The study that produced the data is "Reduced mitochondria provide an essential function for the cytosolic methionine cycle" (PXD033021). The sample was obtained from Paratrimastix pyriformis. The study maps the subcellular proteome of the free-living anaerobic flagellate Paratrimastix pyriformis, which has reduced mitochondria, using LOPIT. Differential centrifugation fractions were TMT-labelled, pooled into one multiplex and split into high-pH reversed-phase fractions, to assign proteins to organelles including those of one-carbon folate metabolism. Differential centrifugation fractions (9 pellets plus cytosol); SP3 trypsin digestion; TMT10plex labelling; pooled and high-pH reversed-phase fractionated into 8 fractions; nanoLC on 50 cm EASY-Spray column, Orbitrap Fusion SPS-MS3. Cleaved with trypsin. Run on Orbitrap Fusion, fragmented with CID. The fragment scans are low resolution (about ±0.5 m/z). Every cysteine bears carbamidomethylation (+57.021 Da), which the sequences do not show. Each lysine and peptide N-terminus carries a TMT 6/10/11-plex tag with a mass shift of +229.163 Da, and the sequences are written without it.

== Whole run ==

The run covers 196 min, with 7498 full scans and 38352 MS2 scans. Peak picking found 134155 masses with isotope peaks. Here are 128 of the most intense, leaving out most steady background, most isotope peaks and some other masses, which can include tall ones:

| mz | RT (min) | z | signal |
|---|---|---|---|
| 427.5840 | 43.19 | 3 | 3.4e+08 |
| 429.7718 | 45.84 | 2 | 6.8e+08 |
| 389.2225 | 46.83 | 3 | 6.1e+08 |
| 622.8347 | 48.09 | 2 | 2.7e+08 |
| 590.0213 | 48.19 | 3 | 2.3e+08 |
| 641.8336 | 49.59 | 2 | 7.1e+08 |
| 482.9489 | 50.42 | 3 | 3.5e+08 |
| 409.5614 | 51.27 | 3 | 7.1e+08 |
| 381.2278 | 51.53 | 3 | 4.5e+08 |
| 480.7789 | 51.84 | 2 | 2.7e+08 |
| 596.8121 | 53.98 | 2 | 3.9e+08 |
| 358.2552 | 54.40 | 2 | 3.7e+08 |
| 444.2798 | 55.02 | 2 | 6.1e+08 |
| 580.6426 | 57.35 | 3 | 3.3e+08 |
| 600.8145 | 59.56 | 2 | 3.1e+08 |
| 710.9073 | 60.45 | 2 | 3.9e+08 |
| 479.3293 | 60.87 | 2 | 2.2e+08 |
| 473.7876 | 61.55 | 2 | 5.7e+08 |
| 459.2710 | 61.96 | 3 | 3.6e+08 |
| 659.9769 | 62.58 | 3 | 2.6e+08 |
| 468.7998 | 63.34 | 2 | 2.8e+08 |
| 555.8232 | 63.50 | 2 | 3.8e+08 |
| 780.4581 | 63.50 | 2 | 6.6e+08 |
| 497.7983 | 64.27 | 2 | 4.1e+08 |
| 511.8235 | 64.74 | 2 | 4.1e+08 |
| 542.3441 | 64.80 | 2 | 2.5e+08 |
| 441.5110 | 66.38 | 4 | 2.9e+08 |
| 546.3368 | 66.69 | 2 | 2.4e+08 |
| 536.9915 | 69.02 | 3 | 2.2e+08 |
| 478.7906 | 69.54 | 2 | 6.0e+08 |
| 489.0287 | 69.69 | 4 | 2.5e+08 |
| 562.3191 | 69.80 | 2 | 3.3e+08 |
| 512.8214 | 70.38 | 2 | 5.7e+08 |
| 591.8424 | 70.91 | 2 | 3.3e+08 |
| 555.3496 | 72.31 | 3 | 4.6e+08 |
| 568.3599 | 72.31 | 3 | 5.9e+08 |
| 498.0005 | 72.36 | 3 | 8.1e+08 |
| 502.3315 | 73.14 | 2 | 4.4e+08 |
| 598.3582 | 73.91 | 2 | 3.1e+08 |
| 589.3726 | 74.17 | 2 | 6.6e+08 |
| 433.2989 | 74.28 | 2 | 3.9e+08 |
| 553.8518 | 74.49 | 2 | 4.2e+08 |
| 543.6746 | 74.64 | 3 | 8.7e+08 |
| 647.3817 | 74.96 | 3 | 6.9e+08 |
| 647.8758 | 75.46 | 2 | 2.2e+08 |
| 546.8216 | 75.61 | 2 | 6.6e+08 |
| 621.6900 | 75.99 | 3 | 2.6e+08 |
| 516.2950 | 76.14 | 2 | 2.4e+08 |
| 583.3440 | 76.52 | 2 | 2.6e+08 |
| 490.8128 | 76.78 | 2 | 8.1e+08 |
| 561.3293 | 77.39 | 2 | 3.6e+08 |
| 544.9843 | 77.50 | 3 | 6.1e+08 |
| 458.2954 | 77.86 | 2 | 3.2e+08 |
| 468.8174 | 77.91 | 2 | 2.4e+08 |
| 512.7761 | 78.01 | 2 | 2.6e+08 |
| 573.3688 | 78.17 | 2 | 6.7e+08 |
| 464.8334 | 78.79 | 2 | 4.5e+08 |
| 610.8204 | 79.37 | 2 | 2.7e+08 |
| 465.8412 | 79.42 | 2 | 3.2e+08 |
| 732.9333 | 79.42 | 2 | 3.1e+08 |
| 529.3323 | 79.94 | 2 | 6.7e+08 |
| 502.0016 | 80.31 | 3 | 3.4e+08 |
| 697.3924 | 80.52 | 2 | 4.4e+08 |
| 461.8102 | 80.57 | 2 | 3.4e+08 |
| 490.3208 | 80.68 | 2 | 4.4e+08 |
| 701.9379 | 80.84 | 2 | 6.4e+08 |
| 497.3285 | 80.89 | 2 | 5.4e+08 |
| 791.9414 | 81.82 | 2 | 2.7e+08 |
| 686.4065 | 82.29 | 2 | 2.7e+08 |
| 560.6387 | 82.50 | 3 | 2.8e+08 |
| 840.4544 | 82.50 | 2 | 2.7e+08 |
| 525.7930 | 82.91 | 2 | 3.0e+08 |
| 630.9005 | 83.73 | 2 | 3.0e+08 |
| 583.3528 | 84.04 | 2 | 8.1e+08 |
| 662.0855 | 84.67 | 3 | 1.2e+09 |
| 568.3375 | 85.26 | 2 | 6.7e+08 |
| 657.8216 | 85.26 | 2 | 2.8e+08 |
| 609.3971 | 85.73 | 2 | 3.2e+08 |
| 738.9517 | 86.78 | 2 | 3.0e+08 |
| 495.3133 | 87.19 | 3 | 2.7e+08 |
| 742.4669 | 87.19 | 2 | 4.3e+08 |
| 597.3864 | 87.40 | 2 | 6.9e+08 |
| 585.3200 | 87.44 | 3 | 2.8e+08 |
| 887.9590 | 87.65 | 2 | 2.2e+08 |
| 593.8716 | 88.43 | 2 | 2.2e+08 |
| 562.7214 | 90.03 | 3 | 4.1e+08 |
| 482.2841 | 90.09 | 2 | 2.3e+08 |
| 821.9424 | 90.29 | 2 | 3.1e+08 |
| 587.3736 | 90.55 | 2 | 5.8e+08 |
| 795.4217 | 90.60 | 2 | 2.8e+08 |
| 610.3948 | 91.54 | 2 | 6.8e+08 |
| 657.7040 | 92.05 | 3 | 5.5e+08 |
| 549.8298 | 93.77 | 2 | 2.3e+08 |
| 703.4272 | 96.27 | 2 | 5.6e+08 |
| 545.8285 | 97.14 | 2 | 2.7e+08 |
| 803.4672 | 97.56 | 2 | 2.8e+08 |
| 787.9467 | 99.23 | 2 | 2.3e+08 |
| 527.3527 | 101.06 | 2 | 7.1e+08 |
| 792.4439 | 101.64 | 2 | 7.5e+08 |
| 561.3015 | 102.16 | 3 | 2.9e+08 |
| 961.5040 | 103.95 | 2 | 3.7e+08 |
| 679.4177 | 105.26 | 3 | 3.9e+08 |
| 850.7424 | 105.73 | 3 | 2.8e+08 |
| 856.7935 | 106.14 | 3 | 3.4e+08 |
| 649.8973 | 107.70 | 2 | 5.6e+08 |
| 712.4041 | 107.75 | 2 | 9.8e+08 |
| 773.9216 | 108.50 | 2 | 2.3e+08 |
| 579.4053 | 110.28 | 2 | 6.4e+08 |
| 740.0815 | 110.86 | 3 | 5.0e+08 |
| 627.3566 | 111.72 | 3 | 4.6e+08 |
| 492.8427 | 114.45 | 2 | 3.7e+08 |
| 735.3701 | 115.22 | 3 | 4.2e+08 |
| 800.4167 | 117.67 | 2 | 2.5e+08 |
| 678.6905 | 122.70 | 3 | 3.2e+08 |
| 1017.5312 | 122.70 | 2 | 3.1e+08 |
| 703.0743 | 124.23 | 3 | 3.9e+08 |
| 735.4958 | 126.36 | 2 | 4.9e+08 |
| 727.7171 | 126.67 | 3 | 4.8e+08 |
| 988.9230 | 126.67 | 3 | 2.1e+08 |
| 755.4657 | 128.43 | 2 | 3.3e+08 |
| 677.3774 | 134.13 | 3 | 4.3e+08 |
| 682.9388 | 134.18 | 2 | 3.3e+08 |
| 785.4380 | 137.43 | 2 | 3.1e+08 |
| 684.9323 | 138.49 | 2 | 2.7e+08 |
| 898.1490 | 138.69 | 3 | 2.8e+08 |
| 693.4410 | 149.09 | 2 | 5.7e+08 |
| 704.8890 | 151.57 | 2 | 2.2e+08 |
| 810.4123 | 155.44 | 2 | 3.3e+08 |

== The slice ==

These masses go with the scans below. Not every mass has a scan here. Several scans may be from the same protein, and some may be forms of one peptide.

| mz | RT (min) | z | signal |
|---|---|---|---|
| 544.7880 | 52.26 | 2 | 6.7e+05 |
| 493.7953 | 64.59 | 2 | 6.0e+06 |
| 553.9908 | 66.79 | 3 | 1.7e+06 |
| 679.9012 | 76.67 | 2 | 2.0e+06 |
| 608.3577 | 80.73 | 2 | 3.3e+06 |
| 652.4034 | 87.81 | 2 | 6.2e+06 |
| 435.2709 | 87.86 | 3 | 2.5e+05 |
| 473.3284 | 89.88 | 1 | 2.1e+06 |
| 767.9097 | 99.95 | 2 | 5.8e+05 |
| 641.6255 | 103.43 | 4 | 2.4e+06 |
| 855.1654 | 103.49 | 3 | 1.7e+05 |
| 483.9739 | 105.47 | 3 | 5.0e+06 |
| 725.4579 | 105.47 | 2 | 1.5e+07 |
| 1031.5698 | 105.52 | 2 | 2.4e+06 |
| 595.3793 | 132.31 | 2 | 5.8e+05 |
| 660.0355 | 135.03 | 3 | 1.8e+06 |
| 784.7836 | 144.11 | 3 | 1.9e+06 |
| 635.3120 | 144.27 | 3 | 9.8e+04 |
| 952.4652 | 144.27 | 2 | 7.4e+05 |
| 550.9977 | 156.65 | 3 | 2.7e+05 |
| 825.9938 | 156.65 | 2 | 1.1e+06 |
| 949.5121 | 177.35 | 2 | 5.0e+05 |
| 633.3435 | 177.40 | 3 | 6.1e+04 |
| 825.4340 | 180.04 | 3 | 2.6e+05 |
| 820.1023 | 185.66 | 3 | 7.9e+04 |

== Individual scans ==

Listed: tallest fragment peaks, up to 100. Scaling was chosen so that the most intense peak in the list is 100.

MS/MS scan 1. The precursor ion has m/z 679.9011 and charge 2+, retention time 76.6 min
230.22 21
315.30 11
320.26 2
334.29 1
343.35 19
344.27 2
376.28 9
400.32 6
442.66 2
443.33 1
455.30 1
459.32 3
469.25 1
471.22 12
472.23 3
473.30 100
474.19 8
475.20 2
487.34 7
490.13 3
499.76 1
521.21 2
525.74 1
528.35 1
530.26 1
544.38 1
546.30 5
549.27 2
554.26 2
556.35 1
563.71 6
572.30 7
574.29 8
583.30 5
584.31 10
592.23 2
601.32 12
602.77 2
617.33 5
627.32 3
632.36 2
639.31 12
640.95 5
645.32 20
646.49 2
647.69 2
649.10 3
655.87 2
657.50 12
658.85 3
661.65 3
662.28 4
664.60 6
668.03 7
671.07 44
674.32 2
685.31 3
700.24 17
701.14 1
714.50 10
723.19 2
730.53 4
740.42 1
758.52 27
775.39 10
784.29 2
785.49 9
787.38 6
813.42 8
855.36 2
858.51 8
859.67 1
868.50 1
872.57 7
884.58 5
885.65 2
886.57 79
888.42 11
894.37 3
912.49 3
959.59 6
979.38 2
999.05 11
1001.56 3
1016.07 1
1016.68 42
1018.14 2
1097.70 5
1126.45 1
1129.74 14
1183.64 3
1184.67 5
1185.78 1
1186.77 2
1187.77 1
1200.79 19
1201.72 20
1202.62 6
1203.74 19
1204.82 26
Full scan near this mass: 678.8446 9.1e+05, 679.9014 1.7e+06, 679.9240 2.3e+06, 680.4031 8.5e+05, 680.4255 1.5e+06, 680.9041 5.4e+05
What each peak is: a1 315.30 | b1 343.35 | b2 471.22 | b2+i 472.23 | y5 546.30 | b3 572.30 | a4 or y6-NH3 657.50 | p-H2O²⁺ 671.07 | y6 674.32 | a5 785.49 | y7 787.38 | b5 813.42 | b6 884.58 | b6+i 885.65 | y8 888.42 | y9 1016.68 | b8 1097.70 | b9 1184.67 | b9+i 1185.78
Assignment: LQTLQANVSR
ID confidence: secure
Other contenders: n/a
From: Eukaryotic translation initiation factor 3 subunit L (PAPYR_6321, A0ABQ8UFM6)

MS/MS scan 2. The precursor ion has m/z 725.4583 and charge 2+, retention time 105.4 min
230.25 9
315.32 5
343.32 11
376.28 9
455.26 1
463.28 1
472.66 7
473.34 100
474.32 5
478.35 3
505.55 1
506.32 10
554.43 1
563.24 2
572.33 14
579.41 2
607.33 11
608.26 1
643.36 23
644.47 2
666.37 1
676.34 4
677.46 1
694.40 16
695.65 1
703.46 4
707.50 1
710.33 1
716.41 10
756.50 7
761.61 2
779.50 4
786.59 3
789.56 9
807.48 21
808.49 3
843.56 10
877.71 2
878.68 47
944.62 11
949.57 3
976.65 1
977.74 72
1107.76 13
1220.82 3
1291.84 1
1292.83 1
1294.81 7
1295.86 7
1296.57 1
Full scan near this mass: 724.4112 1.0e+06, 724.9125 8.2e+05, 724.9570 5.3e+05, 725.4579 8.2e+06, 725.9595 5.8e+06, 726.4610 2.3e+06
What each peak is: a1 315.32 | b1 343.32 | y1 376.28 | y7²⁺ 472.66 | y2 473.34 | y2+i 474.32 | a2 478.35 | b2 506.32 | y3-H2O 554.43 | y3 572.33 | a3 579.41 | b3 607.33 | b3+i 608.26 | y4 643.36 | y4+i 644.47 | b4-H2O 676.34 | b4-H2O+i 677.46 | b4 694.40 | p-H2O²⁺ 716.41 | y5 756.50 | a5 779.50 | b5-H2O 789.56 | b5 807.48 | b5+i 808.49 | y6 843.56 | b6 878.68 | y7 944.62 | a7 949.57 | b7 977.74 | y8 1107.76
Assignment: LYTSIAVPK
ID confidence: secure
Other contenders: n/a
From: Eukaryotic translation initiation factor 3 subunit L (PAPYR_6321, A0ABQ8UFM6)

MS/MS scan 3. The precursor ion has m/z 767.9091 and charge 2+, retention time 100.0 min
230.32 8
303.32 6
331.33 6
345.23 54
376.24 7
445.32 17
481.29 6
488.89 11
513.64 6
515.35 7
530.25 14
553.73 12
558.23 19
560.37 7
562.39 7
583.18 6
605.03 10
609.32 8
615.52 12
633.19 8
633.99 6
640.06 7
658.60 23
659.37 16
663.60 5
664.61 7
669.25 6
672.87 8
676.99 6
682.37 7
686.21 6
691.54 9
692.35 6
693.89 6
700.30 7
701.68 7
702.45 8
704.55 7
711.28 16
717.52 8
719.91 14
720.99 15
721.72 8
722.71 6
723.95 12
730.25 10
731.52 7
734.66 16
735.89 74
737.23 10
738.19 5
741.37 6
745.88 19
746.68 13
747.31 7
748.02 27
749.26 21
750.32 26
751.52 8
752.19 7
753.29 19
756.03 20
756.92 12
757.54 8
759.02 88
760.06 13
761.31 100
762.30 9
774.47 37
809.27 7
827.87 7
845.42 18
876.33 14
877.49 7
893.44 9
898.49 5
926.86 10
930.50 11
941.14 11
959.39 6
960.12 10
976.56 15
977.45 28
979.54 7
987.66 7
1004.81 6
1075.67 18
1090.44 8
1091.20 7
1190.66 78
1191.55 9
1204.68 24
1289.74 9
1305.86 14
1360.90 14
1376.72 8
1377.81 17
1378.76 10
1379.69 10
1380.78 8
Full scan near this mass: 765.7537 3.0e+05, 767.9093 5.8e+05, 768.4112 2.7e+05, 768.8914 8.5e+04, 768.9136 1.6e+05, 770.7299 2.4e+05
What each peak is: a1 303.32 | b1 331.33 | y3 345.23 | b2 445.32 | b3 558.23 | b4 659.37 | b5-NH3 757.54 | p-H2O²⁺ 759.02 | y7 761.31 | y7+i 762.30 | b5 774.47 | b6 845.42 | y8 876.33 | y8+i 877.49 | b7 976.56 | y9 977.45 | b8 1075.67 | y10 1090.44 | b9 1190.66 | b9+i 1191.55 | y11 1204.68 | b10 1289.74
Assignment: TNITDAMVDVAR
ID confidence: secure
Other contenders: n/a
From: PPM-type phosphatase domain-containing protein (PAPYR_8746, A0ABQ8UBI3)

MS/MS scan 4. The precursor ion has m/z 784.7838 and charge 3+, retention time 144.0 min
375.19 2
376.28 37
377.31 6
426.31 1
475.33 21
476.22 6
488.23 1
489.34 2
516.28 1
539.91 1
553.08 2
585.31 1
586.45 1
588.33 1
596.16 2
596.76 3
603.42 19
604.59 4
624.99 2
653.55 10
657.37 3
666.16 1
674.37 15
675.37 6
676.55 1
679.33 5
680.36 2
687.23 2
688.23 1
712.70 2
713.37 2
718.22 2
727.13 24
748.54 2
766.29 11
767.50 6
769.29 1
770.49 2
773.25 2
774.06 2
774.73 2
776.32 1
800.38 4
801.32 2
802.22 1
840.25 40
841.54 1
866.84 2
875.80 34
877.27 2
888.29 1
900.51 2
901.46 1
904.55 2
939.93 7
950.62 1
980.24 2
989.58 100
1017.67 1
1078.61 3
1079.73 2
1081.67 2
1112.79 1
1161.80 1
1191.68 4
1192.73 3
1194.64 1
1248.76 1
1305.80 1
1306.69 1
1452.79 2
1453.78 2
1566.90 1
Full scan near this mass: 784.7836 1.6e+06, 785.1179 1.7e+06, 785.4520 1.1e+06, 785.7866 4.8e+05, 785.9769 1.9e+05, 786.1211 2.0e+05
What each peak is: y1 376.28 | y1+i 377.31 | y2 475.33 | y2+i 476.22 | y8²⁺ 553.08 | b9²⁺ 596.76 | y3 603.42 | y3+i 604.59 | b10²⁺ 624.99 | b11²⁺ 653.55 | y4-NH3 657.37 | y4 674.37 | y4+i 675.37 | b4 679.33 | b4+i 680.36 | b12²⁺ 727.13 | b5 766.29 | b14²⁺ 840.25 | b15²⁺ 875.80 | y6 900.51 | y6+i 901.46 | b8 1078.61 | b8+i 1079.73 | b9 1191.68 | b9+i 1192.73
Assignment: GTQYSPSQIGGFLLAQVK
ID confidence: secure
Other contenders: n/a
From: Heat shock protein 70 (PAPYR_2959, A0ABQ8URM6)

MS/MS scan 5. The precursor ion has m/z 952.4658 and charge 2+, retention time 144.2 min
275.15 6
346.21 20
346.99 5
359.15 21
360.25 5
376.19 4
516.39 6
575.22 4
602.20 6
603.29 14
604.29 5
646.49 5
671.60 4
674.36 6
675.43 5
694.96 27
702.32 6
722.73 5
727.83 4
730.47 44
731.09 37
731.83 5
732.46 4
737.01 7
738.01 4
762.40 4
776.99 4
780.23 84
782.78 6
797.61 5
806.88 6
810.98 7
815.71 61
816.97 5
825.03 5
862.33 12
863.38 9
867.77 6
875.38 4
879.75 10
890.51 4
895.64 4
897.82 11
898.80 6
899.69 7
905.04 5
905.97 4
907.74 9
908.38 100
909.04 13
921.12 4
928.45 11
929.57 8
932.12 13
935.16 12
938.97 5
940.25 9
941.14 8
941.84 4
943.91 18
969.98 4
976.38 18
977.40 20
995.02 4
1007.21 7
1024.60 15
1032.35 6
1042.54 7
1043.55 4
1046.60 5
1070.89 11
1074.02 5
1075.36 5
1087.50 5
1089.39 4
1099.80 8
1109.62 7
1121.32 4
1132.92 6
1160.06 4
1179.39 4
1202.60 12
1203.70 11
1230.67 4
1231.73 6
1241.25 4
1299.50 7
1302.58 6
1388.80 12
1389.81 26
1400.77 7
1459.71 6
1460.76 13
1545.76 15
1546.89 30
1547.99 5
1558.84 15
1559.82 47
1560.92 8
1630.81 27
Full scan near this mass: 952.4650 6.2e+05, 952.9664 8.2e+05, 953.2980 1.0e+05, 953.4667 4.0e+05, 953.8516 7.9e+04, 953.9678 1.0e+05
What each peak is: y3 275.15 | y4 346.21 | b1 359.15 | b1+i 360.25 | y6 516.39 | a3 575.22 | b3 603.29 | b3+i 604.29 | a4 646.49 | b4 674.36 | y7 702.32 | b5 731.09 | b6 862.33 | y9 928.45 | y9+i 929.57 | b7 976.38 | y10-H2O 1024.60 | y10 1042.54 | y10+i 1043.55 | b9 1202.60 | b9+i 1203.70 | y12 1230.67 | b10 1388.80 | b11 1459.71 | y15 1545.76 | b12 1558.84
Assignment: EPFAGMNPEWAVAQGA
ID confidence: secure
Other contenders: n/a
From: Heat shock protein 70 (PAPYR_2959, A0ABQ8URM6)

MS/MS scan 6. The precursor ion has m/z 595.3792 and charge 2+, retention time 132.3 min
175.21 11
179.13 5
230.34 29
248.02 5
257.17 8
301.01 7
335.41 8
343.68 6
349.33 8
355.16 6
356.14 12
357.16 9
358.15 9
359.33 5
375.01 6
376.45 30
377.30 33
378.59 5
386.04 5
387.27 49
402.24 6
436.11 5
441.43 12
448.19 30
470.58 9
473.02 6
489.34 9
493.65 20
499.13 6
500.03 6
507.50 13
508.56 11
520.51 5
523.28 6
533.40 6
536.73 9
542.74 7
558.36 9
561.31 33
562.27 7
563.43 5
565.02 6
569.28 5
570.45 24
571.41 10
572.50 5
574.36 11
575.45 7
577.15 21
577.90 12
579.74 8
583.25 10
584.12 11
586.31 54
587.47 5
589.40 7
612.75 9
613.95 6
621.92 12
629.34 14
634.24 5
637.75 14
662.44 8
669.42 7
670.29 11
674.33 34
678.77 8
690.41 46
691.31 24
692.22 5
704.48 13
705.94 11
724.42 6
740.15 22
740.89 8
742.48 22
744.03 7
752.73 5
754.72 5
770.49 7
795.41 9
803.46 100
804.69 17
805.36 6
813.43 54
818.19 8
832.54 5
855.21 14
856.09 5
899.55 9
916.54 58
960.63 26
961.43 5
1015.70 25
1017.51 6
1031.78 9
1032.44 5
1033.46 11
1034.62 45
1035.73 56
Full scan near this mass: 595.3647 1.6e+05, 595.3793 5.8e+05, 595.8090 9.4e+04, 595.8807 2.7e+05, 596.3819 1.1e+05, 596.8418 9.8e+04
What each peak is: y1 175.21 | y2-NH3 257.17 | b1 377.30 | y3 387.27 | b2 448.19 | a3 533.40 | b3 561.31 | b3+i 562.27 | p-H2O²⁺ 586.31 | y5 629.34 | b4 674.33 | y6-H2O 724.42 | y6 742.48 | b5 803.46 | y7 813.43 | b6 916.54 | b7 1015.70
Assignment: FAIIELVR
ID confidence: secure
Other contenders: n/a
From: Eukaryotic translation initiation factor 3 subunit L (PAPYR_6321, A0ABQ8UFM6)

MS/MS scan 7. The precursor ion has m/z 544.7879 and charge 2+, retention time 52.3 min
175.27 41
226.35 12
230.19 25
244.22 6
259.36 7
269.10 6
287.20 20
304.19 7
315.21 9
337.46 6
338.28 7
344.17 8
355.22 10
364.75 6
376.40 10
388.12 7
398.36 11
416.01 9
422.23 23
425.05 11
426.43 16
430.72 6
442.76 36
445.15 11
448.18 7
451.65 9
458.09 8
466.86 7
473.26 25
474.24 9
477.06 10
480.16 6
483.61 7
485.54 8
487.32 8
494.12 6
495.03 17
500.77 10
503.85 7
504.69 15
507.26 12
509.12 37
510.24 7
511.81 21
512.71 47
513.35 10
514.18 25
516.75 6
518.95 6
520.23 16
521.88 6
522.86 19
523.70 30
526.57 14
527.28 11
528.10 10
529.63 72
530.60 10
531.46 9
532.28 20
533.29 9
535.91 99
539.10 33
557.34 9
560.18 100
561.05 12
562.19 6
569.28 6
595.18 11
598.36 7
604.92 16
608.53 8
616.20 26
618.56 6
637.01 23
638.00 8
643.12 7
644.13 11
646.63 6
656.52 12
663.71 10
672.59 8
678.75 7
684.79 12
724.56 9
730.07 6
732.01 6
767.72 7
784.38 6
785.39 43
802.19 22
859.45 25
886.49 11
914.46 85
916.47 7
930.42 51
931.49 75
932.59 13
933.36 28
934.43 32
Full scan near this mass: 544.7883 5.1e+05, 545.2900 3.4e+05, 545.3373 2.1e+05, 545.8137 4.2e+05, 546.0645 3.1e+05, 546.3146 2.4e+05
What each peak is: y1 175.27 | b1 287.20 | y2 304.19 | a2 445.15 | b2 473.26 | b2+i 474.24 | a3 532.28 | p-H2O²⁺ 535.91 | b3 560.18 | b3+i 561.05 | y5-H2O 598.36 | y5 616.20 | y6-H2O 784.38 | b5 785.39 | y6 802.19 | b6 914.46
Assignment: GWSPQER
ID confidence: uncertain
Other contenders: n/a
From: Uncharacterized protein (PAPYR_3816, A0ABQ8ULM6), if the peptide is right

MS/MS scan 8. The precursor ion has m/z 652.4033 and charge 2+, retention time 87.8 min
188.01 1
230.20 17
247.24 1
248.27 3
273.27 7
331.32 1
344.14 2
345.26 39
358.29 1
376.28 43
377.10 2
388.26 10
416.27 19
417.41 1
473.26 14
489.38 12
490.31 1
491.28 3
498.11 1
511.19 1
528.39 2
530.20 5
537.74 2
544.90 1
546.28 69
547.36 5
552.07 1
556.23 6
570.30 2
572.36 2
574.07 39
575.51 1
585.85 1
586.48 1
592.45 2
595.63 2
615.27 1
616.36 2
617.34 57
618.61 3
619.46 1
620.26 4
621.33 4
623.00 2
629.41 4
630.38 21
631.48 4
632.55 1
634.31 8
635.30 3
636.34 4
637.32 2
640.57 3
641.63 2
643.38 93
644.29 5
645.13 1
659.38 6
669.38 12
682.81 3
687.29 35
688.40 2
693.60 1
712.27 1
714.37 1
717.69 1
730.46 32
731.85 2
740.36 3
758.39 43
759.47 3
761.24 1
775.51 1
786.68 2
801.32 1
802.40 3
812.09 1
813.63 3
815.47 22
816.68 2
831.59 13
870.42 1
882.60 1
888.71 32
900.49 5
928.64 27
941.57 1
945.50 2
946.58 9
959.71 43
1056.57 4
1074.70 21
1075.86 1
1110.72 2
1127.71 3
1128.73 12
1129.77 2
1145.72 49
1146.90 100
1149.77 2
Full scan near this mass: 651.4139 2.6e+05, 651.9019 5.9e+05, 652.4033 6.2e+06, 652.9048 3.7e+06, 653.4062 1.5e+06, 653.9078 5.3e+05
What each peak is: b1 345.26 | y1 376.28 | y1+i 377.10 | a2 388.26 | b2 416.27 | b2+i 417.41 | b3 473.26 | y2 489.38 | y2+i 490.31 | y3 546.28 | y3+i 547.36 | b4-H2O 556.23 | b4 574.07 | y4 617.34 | p-H2O²⁺ 643.38 | a5 659.38 | b5-H2O 669.38 | b5 687.29 | b5+i 688.40 | y5 730.46 | b6-H2O 740.36 | b6 758.39 | b6+i 759.47 | y6-H2O 813.63 | b7 815.47 | y6 831.59 | y7 888.71 | a8 900.49 | b8 928.64 | y8 959.71
Assignment: DAGTLAGLK
ID confidence: secure
Other contenders: n/a
From: Heat shock protein 70 (PAPYR_2959, A0ABQ8URM6)

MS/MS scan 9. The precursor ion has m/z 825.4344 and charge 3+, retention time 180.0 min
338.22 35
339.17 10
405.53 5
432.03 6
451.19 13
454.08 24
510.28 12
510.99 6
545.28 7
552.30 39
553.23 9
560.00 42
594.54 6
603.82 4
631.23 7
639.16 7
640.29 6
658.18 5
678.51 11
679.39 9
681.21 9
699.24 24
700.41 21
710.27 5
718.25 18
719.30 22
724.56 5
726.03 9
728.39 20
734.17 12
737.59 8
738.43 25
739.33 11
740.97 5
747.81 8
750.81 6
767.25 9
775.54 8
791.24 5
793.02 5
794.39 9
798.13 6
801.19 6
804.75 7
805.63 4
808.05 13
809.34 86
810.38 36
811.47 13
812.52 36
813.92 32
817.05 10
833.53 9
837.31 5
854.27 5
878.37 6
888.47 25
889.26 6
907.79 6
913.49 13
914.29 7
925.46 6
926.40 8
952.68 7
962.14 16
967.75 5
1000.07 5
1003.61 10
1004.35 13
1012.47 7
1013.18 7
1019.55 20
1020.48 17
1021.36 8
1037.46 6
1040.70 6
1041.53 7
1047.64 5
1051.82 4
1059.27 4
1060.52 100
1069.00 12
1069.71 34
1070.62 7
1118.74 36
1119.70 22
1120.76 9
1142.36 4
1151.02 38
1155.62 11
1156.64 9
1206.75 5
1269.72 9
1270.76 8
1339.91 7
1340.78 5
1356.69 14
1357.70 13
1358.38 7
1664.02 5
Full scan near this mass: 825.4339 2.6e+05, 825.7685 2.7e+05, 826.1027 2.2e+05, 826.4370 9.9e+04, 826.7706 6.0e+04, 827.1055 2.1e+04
What each peak is: y2 338.22 | y3 451.19 | y4 552.30 | y4+i 553.23 | b8²⁺ 560.00 | b3 639.16 | y5 699.24 | b11²⁺ 718.25 | y12²⁺ 728.39 | b4 738.43 | b4+i 739.33 | b12²⁺ 775.54 | y6-H2O 794.39 | b5 809.34 | b5+i 810.38 | y6 812.52 | y14²⁺ 833.53 | b14²⁺ or b6-H2O 888.47 | y7 925.46 | b15²⁺ 962.14 | b16-H2O²⁺ 1003.61 | b16²⁺ 1012.47 | b7 1019.55 | b7+i 1020.48 | b17²⁺ 1069.00 | b8 1118.74 | b8+i 1119.70 | b18²⁺ 1151.02 | y9 1155.62 | y9+i 1156.64 | y10 1269.72 | y10+i 1270.76 | y11 1356.69 | y11+i 1357.70
Assignment: FDFVAPLVSNDDLLM[+15.9949]TLYR
ID confidence: secure
Other contenders: n/a
From: Eukaryotic translation initiation factor 3 subunit L (PAPYR_6321, A0ABQ8UFM6)

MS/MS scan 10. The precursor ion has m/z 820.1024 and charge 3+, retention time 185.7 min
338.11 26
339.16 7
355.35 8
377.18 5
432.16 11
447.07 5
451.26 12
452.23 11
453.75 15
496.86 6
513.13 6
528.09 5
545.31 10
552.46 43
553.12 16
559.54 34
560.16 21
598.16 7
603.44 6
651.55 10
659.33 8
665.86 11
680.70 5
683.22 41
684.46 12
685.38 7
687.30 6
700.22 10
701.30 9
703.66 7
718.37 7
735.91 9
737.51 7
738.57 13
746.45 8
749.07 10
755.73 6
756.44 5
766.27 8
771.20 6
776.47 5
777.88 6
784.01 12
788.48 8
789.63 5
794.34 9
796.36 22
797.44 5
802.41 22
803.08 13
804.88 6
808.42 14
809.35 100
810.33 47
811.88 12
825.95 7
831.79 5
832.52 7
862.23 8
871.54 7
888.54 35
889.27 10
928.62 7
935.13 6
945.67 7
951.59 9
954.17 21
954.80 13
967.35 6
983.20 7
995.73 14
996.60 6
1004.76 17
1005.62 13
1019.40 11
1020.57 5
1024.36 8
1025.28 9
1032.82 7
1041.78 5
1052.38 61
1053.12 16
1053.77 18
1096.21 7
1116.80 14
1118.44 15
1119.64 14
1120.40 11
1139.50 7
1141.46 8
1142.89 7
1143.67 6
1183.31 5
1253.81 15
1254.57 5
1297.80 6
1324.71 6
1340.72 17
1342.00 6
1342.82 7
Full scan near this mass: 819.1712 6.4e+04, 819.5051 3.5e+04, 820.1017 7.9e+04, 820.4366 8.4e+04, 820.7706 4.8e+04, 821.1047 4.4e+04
Against scan 9, the neutral mass is about 16.00 Da lighter. Recurring here: that scan's b5, b7, b8, y2, y3 and y4. Shifted by that mass, divided by the ion's charge: that scan's b15²⁺ to 954.17, b16²⁺ to 1004.76, y5 to 683.22, y6 to 796.36, y9 to 1139.50.
What each peak is: y2 338.11 | b1 377.18 | y3 451.26 | y4 552.46 | b9²⁺ 603.44 | b10-H2O²⁺ 651.55 | y5 683.22 | y6 796.36 | y6+i 797.44 | b5 809.35 | b5+i 810.33 | b14²⁺ 888.54 | b15²⁺ 954.17 | b16-H2O²⁺ 995.73 | b16²⁺ 1004.76 | b7 1019.40 | b7+i 1020.57 | y8 1024.36 | b17-H2O²⁺ 1052.38 | b8 1118.44 | y9 1139.50 | y11 1340.72
Assignment: FDFVAPLVSNDDLLMTLYR
ID confidence: secure
Other contenders: n/a
From: Eukaryotic translation initiation factor 3 subunit L (PAPYR_6321, A0ABQ8UFM6)

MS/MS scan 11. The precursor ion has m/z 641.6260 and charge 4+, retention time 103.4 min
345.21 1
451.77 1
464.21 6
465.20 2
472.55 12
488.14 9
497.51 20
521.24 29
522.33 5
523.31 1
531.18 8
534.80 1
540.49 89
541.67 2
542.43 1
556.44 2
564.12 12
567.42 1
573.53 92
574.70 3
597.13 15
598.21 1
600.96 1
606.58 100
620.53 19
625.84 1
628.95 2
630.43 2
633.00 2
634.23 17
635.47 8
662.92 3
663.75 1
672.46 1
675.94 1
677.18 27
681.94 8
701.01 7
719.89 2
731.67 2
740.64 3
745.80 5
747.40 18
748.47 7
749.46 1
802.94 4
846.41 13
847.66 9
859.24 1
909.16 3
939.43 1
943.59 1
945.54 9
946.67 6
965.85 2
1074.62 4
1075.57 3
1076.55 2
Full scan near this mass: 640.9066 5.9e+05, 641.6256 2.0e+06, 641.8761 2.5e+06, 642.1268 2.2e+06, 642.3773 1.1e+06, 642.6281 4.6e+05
What each peak is: y4 464.21 | y4+i 465.20 | b5²⁺ 472.55 | b10³⁺ 497.51 | y5 521.24 | y5+i 522.33 | b11³⁺ 540.49 | b12³⁺ 573.53 | y11²⁺ or b13³⁺ 606.58 | b8²⁺ 620.53 | y6 634.23 | y12²⁺ 662.92 | b9²⁺ 677.18 | b15³⁺ 681.94 | y19³⁺ 740.64 | y7 747.40 | y7+i 748.47 | y8 846.41 | b13²⁺ 909.16 | y9 945.54 | y9+i 946.67
Assignment: DAGLKPAQLHEVVLIGGMTR
ID confidence: secure
Other contenders: n/a
From: Heat shock protein 70 (PAPYR_2959, A0ABQ8URM6)

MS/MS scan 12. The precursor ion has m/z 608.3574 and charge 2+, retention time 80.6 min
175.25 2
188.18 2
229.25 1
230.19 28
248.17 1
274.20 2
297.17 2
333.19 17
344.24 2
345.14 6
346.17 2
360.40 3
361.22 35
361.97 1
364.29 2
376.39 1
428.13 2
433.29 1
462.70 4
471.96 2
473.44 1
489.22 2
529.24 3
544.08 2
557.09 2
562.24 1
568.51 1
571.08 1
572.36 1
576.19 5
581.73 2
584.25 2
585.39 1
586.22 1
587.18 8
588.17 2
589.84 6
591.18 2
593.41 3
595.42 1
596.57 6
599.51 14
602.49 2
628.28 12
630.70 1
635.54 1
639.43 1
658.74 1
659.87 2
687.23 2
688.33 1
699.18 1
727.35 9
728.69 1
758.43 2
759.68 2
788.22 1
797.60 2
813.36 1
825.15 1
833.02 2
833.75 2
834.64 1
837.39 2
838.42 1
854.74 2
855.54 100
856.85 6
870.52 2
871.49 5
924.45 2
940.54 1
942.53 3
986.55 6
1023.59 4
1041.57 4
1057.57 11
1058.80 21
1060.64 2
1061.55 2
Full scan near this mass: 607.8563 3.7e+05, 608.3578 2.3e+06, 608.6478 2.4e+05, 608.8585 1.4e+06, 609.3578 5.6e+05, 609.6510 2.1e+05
What each peak is: y1 175.25 | a1 333.19 | y3 or b1 361.22 | b3 529.24 | p-H2O²⁺ 599.51 | b4 628.28 | b5 727.35 | y7 758.43 | y8 855.54 | b7 942.53 | b8-H2O 1023.59 | b8 1041.57
Assignment: MPAVVQSVR
ID confidence: secure
Other contenders: n/a
From: Heat shock protein 70 (PAPYR_2959, A0ABQ8URM6)

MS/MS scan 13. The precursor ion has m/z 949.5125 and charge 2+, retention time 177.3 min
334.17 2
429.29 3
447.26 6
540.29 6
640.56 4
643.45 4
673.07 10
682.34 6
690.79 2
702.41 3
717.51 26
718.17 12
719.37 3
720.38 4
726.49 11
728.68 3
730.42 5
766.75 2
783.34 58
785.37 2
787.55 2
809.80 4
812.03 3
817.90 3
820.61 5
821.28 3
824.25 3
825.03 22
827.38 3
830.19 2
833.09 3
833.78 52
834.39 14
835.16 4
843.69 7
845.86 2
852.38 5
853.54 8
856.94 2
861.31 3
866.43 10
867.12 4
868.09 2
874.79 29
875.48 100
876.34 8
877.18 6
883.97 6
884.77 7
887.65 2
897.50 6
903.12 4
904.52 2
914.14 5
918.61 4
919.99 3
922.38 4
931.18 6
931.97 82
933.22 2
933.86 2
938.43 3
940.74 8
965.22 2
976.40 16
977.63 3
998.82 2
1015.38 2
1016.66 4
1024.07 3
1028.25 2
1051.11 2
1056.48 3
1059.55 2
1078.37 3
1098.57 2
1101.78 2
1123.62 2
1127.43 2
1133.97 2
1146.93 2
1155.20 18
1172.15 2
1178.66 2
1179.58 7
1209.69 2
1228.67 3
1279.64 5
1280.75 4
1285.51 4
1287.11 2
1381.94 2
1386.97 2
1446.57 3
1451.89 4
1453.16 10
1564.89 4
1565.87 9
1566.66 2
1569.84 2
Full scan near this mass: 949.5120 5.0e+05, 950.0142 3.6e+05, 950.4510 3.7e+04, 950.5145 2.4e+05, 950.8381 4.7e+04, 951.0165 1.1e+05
What each peak is: y3 334.17 | y4 447.26 | y7 720.38 | b4 730.42 | b5 843.69 | p-H2O²⁺ 940.74 | b8 1178.66 | b9 1279.64 | b9+i 1280.75 | b11 1451.89 | b12 1564.89 | y14 1569.84
Assignment: VQCLLGDYTTALTTL
ID confidence: probable
Other contenders: n/a
From: Eukaryotic translation initiation factor 3 subunit L (PAPYR_6321, A0ABQ8UFM6)

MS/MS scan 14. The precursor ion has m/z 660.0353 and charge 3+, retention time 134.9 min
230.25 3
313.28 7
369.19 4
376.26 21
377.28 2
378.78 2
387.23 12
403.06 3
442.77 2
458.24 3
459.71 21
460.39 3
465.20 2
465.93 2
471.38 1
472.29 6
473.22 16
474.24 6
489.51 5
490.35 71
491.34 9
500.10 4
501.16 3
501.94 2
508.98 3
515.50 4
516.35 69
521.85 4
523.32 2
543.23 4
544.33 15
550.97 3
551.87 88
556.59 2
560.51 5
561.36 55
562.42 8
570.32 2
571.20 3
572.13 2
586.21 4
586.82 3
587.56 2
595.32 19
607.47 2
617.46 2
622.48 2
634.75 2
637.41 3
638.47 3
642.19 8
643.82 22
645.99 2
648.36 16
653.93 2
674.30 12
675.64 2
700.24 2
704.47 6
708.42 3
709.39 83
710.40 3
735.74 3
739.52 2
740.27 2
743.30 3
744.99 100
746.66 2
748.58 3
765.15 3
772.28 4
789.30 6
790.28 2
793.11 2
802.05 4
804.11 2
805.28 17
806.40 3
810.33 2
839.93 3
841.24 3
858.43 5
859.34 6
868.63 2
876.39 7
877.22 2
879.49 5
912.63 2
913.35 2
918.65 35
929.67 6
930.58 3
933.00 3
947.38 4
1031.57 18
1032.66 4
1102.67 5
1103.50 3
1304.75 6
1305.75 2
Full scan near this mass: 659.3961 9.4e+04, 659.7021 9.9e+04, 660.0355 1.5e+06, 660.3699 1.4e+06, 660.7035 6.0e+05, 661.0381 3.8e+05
What each peak is: y1 376.26 | y1+i 377.28 | b6²⁺ 459.71 | y2-H2O 472.29 | y2-NH3 473.22 | y2 490.35 | y2+i 491.34 | b7²⁺ 516.35 | y3-NH3 544.33 | b8²⁺ 551.87 | y3 561.36 | y3+i 562.42 | b3 571.20 | b9²⁺ 595.32 | b4 642.19 | b10-H2O²⁺ 643.82 | y4 674.30 | y11²⁺ 704.47 | b11²⁺ 709.39 | b12²⁺ 744.99 | b5 805.28 | b5+i 806.40 | y6 876.39 | y6+i 877.22 | b6 918.65 | y7 947.38 | b7 1031.57 | b7+i 1032.66 | b8 1102.67 | b8+i 1103.50 | b10 1304.75 | b10+i 1305.75
Assignment: EDPAYLIASDLANK
ID confidence: secure
Other contenders: n/a
From: Glycogen debranching enzyme (PAPYR_5993, A0ABQ8UKS1)

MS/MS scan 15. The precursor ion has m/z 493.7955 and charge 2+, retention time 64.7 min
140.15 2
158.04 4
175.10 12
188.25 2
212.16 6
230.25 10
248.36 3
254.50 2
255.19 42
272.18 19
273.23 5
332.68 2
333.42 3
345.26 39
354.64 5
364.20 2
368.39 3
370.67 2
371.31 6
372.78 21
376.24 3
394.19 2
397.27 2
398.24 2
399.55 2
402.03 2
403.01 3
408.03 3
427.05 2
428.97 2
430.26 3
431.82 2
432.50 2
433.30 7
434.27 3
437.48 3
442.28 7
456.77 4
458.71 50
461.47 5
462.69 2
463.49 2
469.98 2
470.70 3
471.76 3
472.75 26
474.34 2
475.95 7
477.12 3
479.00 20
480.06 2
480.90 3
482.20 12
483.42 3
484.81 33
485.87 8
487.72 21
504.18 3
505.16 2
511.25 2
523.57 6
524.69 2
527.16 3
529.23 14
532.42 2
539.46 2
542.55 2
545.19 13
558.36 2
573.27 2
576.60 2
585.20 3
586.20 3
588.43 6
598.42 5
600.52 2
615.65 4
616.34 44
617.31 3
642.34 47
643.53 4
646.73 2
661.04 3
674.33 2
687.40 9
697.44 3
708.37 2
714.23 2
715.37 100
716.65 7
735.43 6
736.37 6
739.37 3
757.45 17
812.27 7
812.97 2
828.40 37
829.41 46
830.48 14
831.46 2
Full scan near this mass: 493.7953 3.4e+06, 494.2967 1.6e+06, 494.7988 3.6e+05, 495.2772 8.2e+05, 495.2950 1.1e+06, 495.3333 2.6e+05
What each peak is: y1-NH3 158.04 | y1 175.10 | y2 272.18 | b1 345.26 | y3 371.31 | a2 430.26 | y4 442.28 | p-H2O²⁺ 484.81 | y5-H2O 511.25 | y5 529.23 | b3 545.19 | b4 616.34 | b4+i 617.31 | y6 642.34 | y6+i 643.53 | a5 687.40 | b5-H2O 697.44 | b5 715.37
Assignment: DLSAVPR
ID confidence: secure
Other contenders: n/a
From: Heat shock protein 70 (PAPYR_2959, A0ABQ8URM6)

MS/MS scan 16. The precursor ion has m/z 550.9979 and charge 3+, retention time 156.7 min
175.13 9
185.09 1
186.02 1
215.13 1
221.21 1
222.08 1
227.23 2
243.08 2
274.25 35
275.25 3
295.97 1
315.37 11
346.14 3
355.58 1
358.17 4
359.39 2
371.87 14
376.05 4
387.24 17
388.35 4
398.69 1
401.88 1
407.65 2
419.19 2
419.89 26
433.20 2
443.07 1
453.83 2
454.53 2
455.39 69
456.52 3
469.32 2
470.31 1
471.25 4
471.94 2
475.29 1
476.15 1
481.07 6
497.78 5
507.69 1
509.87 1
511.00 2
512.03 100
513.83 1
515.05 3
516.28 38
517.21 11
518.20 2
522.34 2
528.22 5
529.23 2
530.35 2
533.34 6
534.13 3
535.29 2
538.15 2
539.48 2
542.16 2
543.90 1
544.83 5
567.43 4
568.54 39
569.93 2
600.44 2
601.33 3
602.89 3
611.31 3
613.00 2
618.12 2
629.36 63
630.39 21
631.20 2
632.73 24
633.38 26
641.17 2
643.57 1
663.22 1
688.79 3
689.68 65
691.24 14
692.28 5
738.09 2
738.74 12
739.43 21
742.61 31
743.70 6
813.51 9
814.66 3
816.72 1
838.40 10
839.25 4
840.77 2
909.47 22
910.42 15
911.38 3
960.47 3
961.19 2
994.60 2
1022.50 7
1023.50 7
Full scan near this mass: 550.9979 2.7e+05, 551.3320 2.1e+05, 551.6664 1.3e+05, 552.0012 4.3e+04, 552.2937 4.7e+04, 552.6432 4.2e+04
Relative to scan 6, the neutral mass is about 461.23 Da heavier. The peaks in common include scan 6's y1, y3, y5, y6 and y7. Moved by the same mass: scan 6's b1 to 838.40 (b5 here), b2 to 909.47 (b6 here), b3 to 1022.50 (b7 here).
What each peak is: y1 175.13 | y2 274.25 | y5²⁺ 315.37 | b1 358.17 | y6²⁺ 371.87 | y3 387.24 | y3+i 388.35 | b5²⁺ 419.89 | b6²⁺ 455.39 | b2 471.25 | b7²⁺ 512.03 | y4 516.28 | y4+i 517.21 | b3 528.22 | b3+i 529.23 | b8²⁺ 568.54 | y5-H2O 611.31 | y5 629.36 | y5+i 630.39 | b9²⁺ 632.73 | b10²⁺ 689.68 | b4 691.24 | b4+i 692.28 | b11²⁺ 739.43 | y6 742.61 | y6+i 743.70 | y7 813.51 | y7+i 814.66 | b5 838.40 | b5+i 839.25 | b6 909.47 | b6+i 910.42 | y8 960.47 | b7 1022.50
Assignment: QLGYFAIIELVR
ID confidence: secure
Other contenders: n/a
From: Eukaryotic translation initiation factor 3 subunit L (PAPYR_6321, A0ABQ8UFM6)

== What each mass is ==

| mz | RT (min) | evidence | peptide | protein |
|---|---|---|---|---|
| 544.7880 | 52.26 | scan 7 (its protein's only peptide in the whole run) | GWSPQER (only a guess) | Uncharacterized protein (A0ABQ8ULM6), if the peptide is right (rests on one peptide) |
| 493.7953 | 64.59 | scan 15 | DLSAVPR | Heat shock protein 70 (A0ABQ8URM6) |
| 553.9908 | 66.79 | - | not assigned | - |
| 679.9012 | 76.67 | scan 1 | LQTLQANVSR | Eukaryotic translation initiation factor 3 subunit L (A0ABQ8UFM6) |
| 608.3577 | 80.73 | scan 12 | MPAVVQSVR | Heat shock protein 70 (A0ABQ8URM6) |
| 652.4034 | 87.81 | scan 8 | DAGTLAGLK | Heat shock protein 70 (A0ABQ8URM6) |
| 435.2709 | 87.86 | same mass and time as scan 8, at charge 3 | DAGTLAGLK | Heat shock protein 70 (A0ABQ8URM6) |
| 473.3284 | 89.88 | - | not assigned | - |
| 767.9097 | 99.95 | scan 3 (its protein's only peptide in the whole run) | TNITDAMVDVAR | PPM-type phosphatase domain-containing protein (A0ABQ8UBI3) (rests on one peptide) |
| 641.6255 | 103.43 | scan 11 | DAGLKPAQLHEVVLIGGMTR | Heat shock protein 70 (A0ABQ8URM6) |
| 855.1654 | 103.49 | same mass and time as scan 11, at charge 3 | DAGLKPAQLHEVVLIGGMTR | Heat shock protein 70 (A0ABQ8URM6) |
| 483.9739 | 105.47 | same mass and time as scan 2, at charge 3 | LYTSIAVPK | Eukaryotic translation initiation factor 3 subunit L (A0ABQ8UFM6) |
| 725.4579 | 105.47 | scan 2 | LYTSIAVPK | Eukaryotic translation initiation factor 3 subunit L (A0ABQ8UFM6) |
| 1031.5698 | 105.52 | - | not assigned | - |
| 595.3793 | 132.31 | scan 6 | FAIIELVR | Eukaryotic translation initiation factor 3 subunit L (A0ABQ8UFM6) |
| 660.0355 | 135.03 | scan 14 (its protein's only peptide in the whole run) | EDPAYLIASDLANK | Glycogen debranching enzyme (A0ABQ8UKS1) (rests on one peptide) |
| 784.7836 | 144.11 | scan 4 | GTQYSPSQIGGFLLAQVK | Heat shock protein 70 (A0ABQ8URM6) |
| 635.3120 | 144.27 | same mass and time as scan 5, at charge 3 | EPFAGMNPEWAVAQGA | Heat shock protein 70 (A0ABQ8URM6) |
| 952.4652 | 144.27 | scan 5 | EPFAGMNPEWAVAQGA | Heat shock protein 70 (A0ABQ8URM6) |
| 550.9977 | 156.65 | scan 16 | QLGYFAIIELVR | Eukaryotic translation initiation factor 3 subunit L (A0ABQ8UFM6) |
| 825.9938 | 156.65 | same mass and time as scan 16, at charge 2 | QLGYFAIIELVR | Eukaryotic translation initiation factor 3 subunit L (A0ABQ8UFM6) |
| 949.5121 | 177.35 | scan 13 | VQCLLGDYTTALTTL | Eukaryotic translation initiation factor 3 subunit L (A0ABQ8UFM6) |
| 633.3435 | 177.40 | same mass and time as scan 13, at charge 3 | VQCLLGDYTTALTTL | Eukaryotic translation initiation factor 3 subunit L (A0ABQ8UFM6) |
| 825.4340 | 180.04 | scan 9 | FDFVAPLVSNDDLLM[+15.9949]TLYR | Eukaryotic translation initiation factor 3 subunit L (A0ABQ8UFM6) |
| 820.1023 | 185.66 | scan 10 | FDFVAPLVSNDDLLMTLYR | Eukaryotic translation initiation factor 3 subunit L (A0ABQ8UFM6) |

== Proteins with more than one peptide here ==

- Scans 1, 2, 6, 9, 10, 13 and 16: 6 peptides of Eukaryotic translation initiation factor 3 subunit L (PAPYR_6321, A0ABQ8UFM6). These scans cover residues 68-86, 217-243, 410-418 and 496-505 of its 535 residues.
- Scans 4, 5, 8, 11, 12 and 15: 6 peptides of Heat shock protein 70 (PAPYR_2959, A0ABQ8URM6). These scans cover residues 122-139, 193-201, 265-271, 345-373 and 379-394 of its 1073 residues.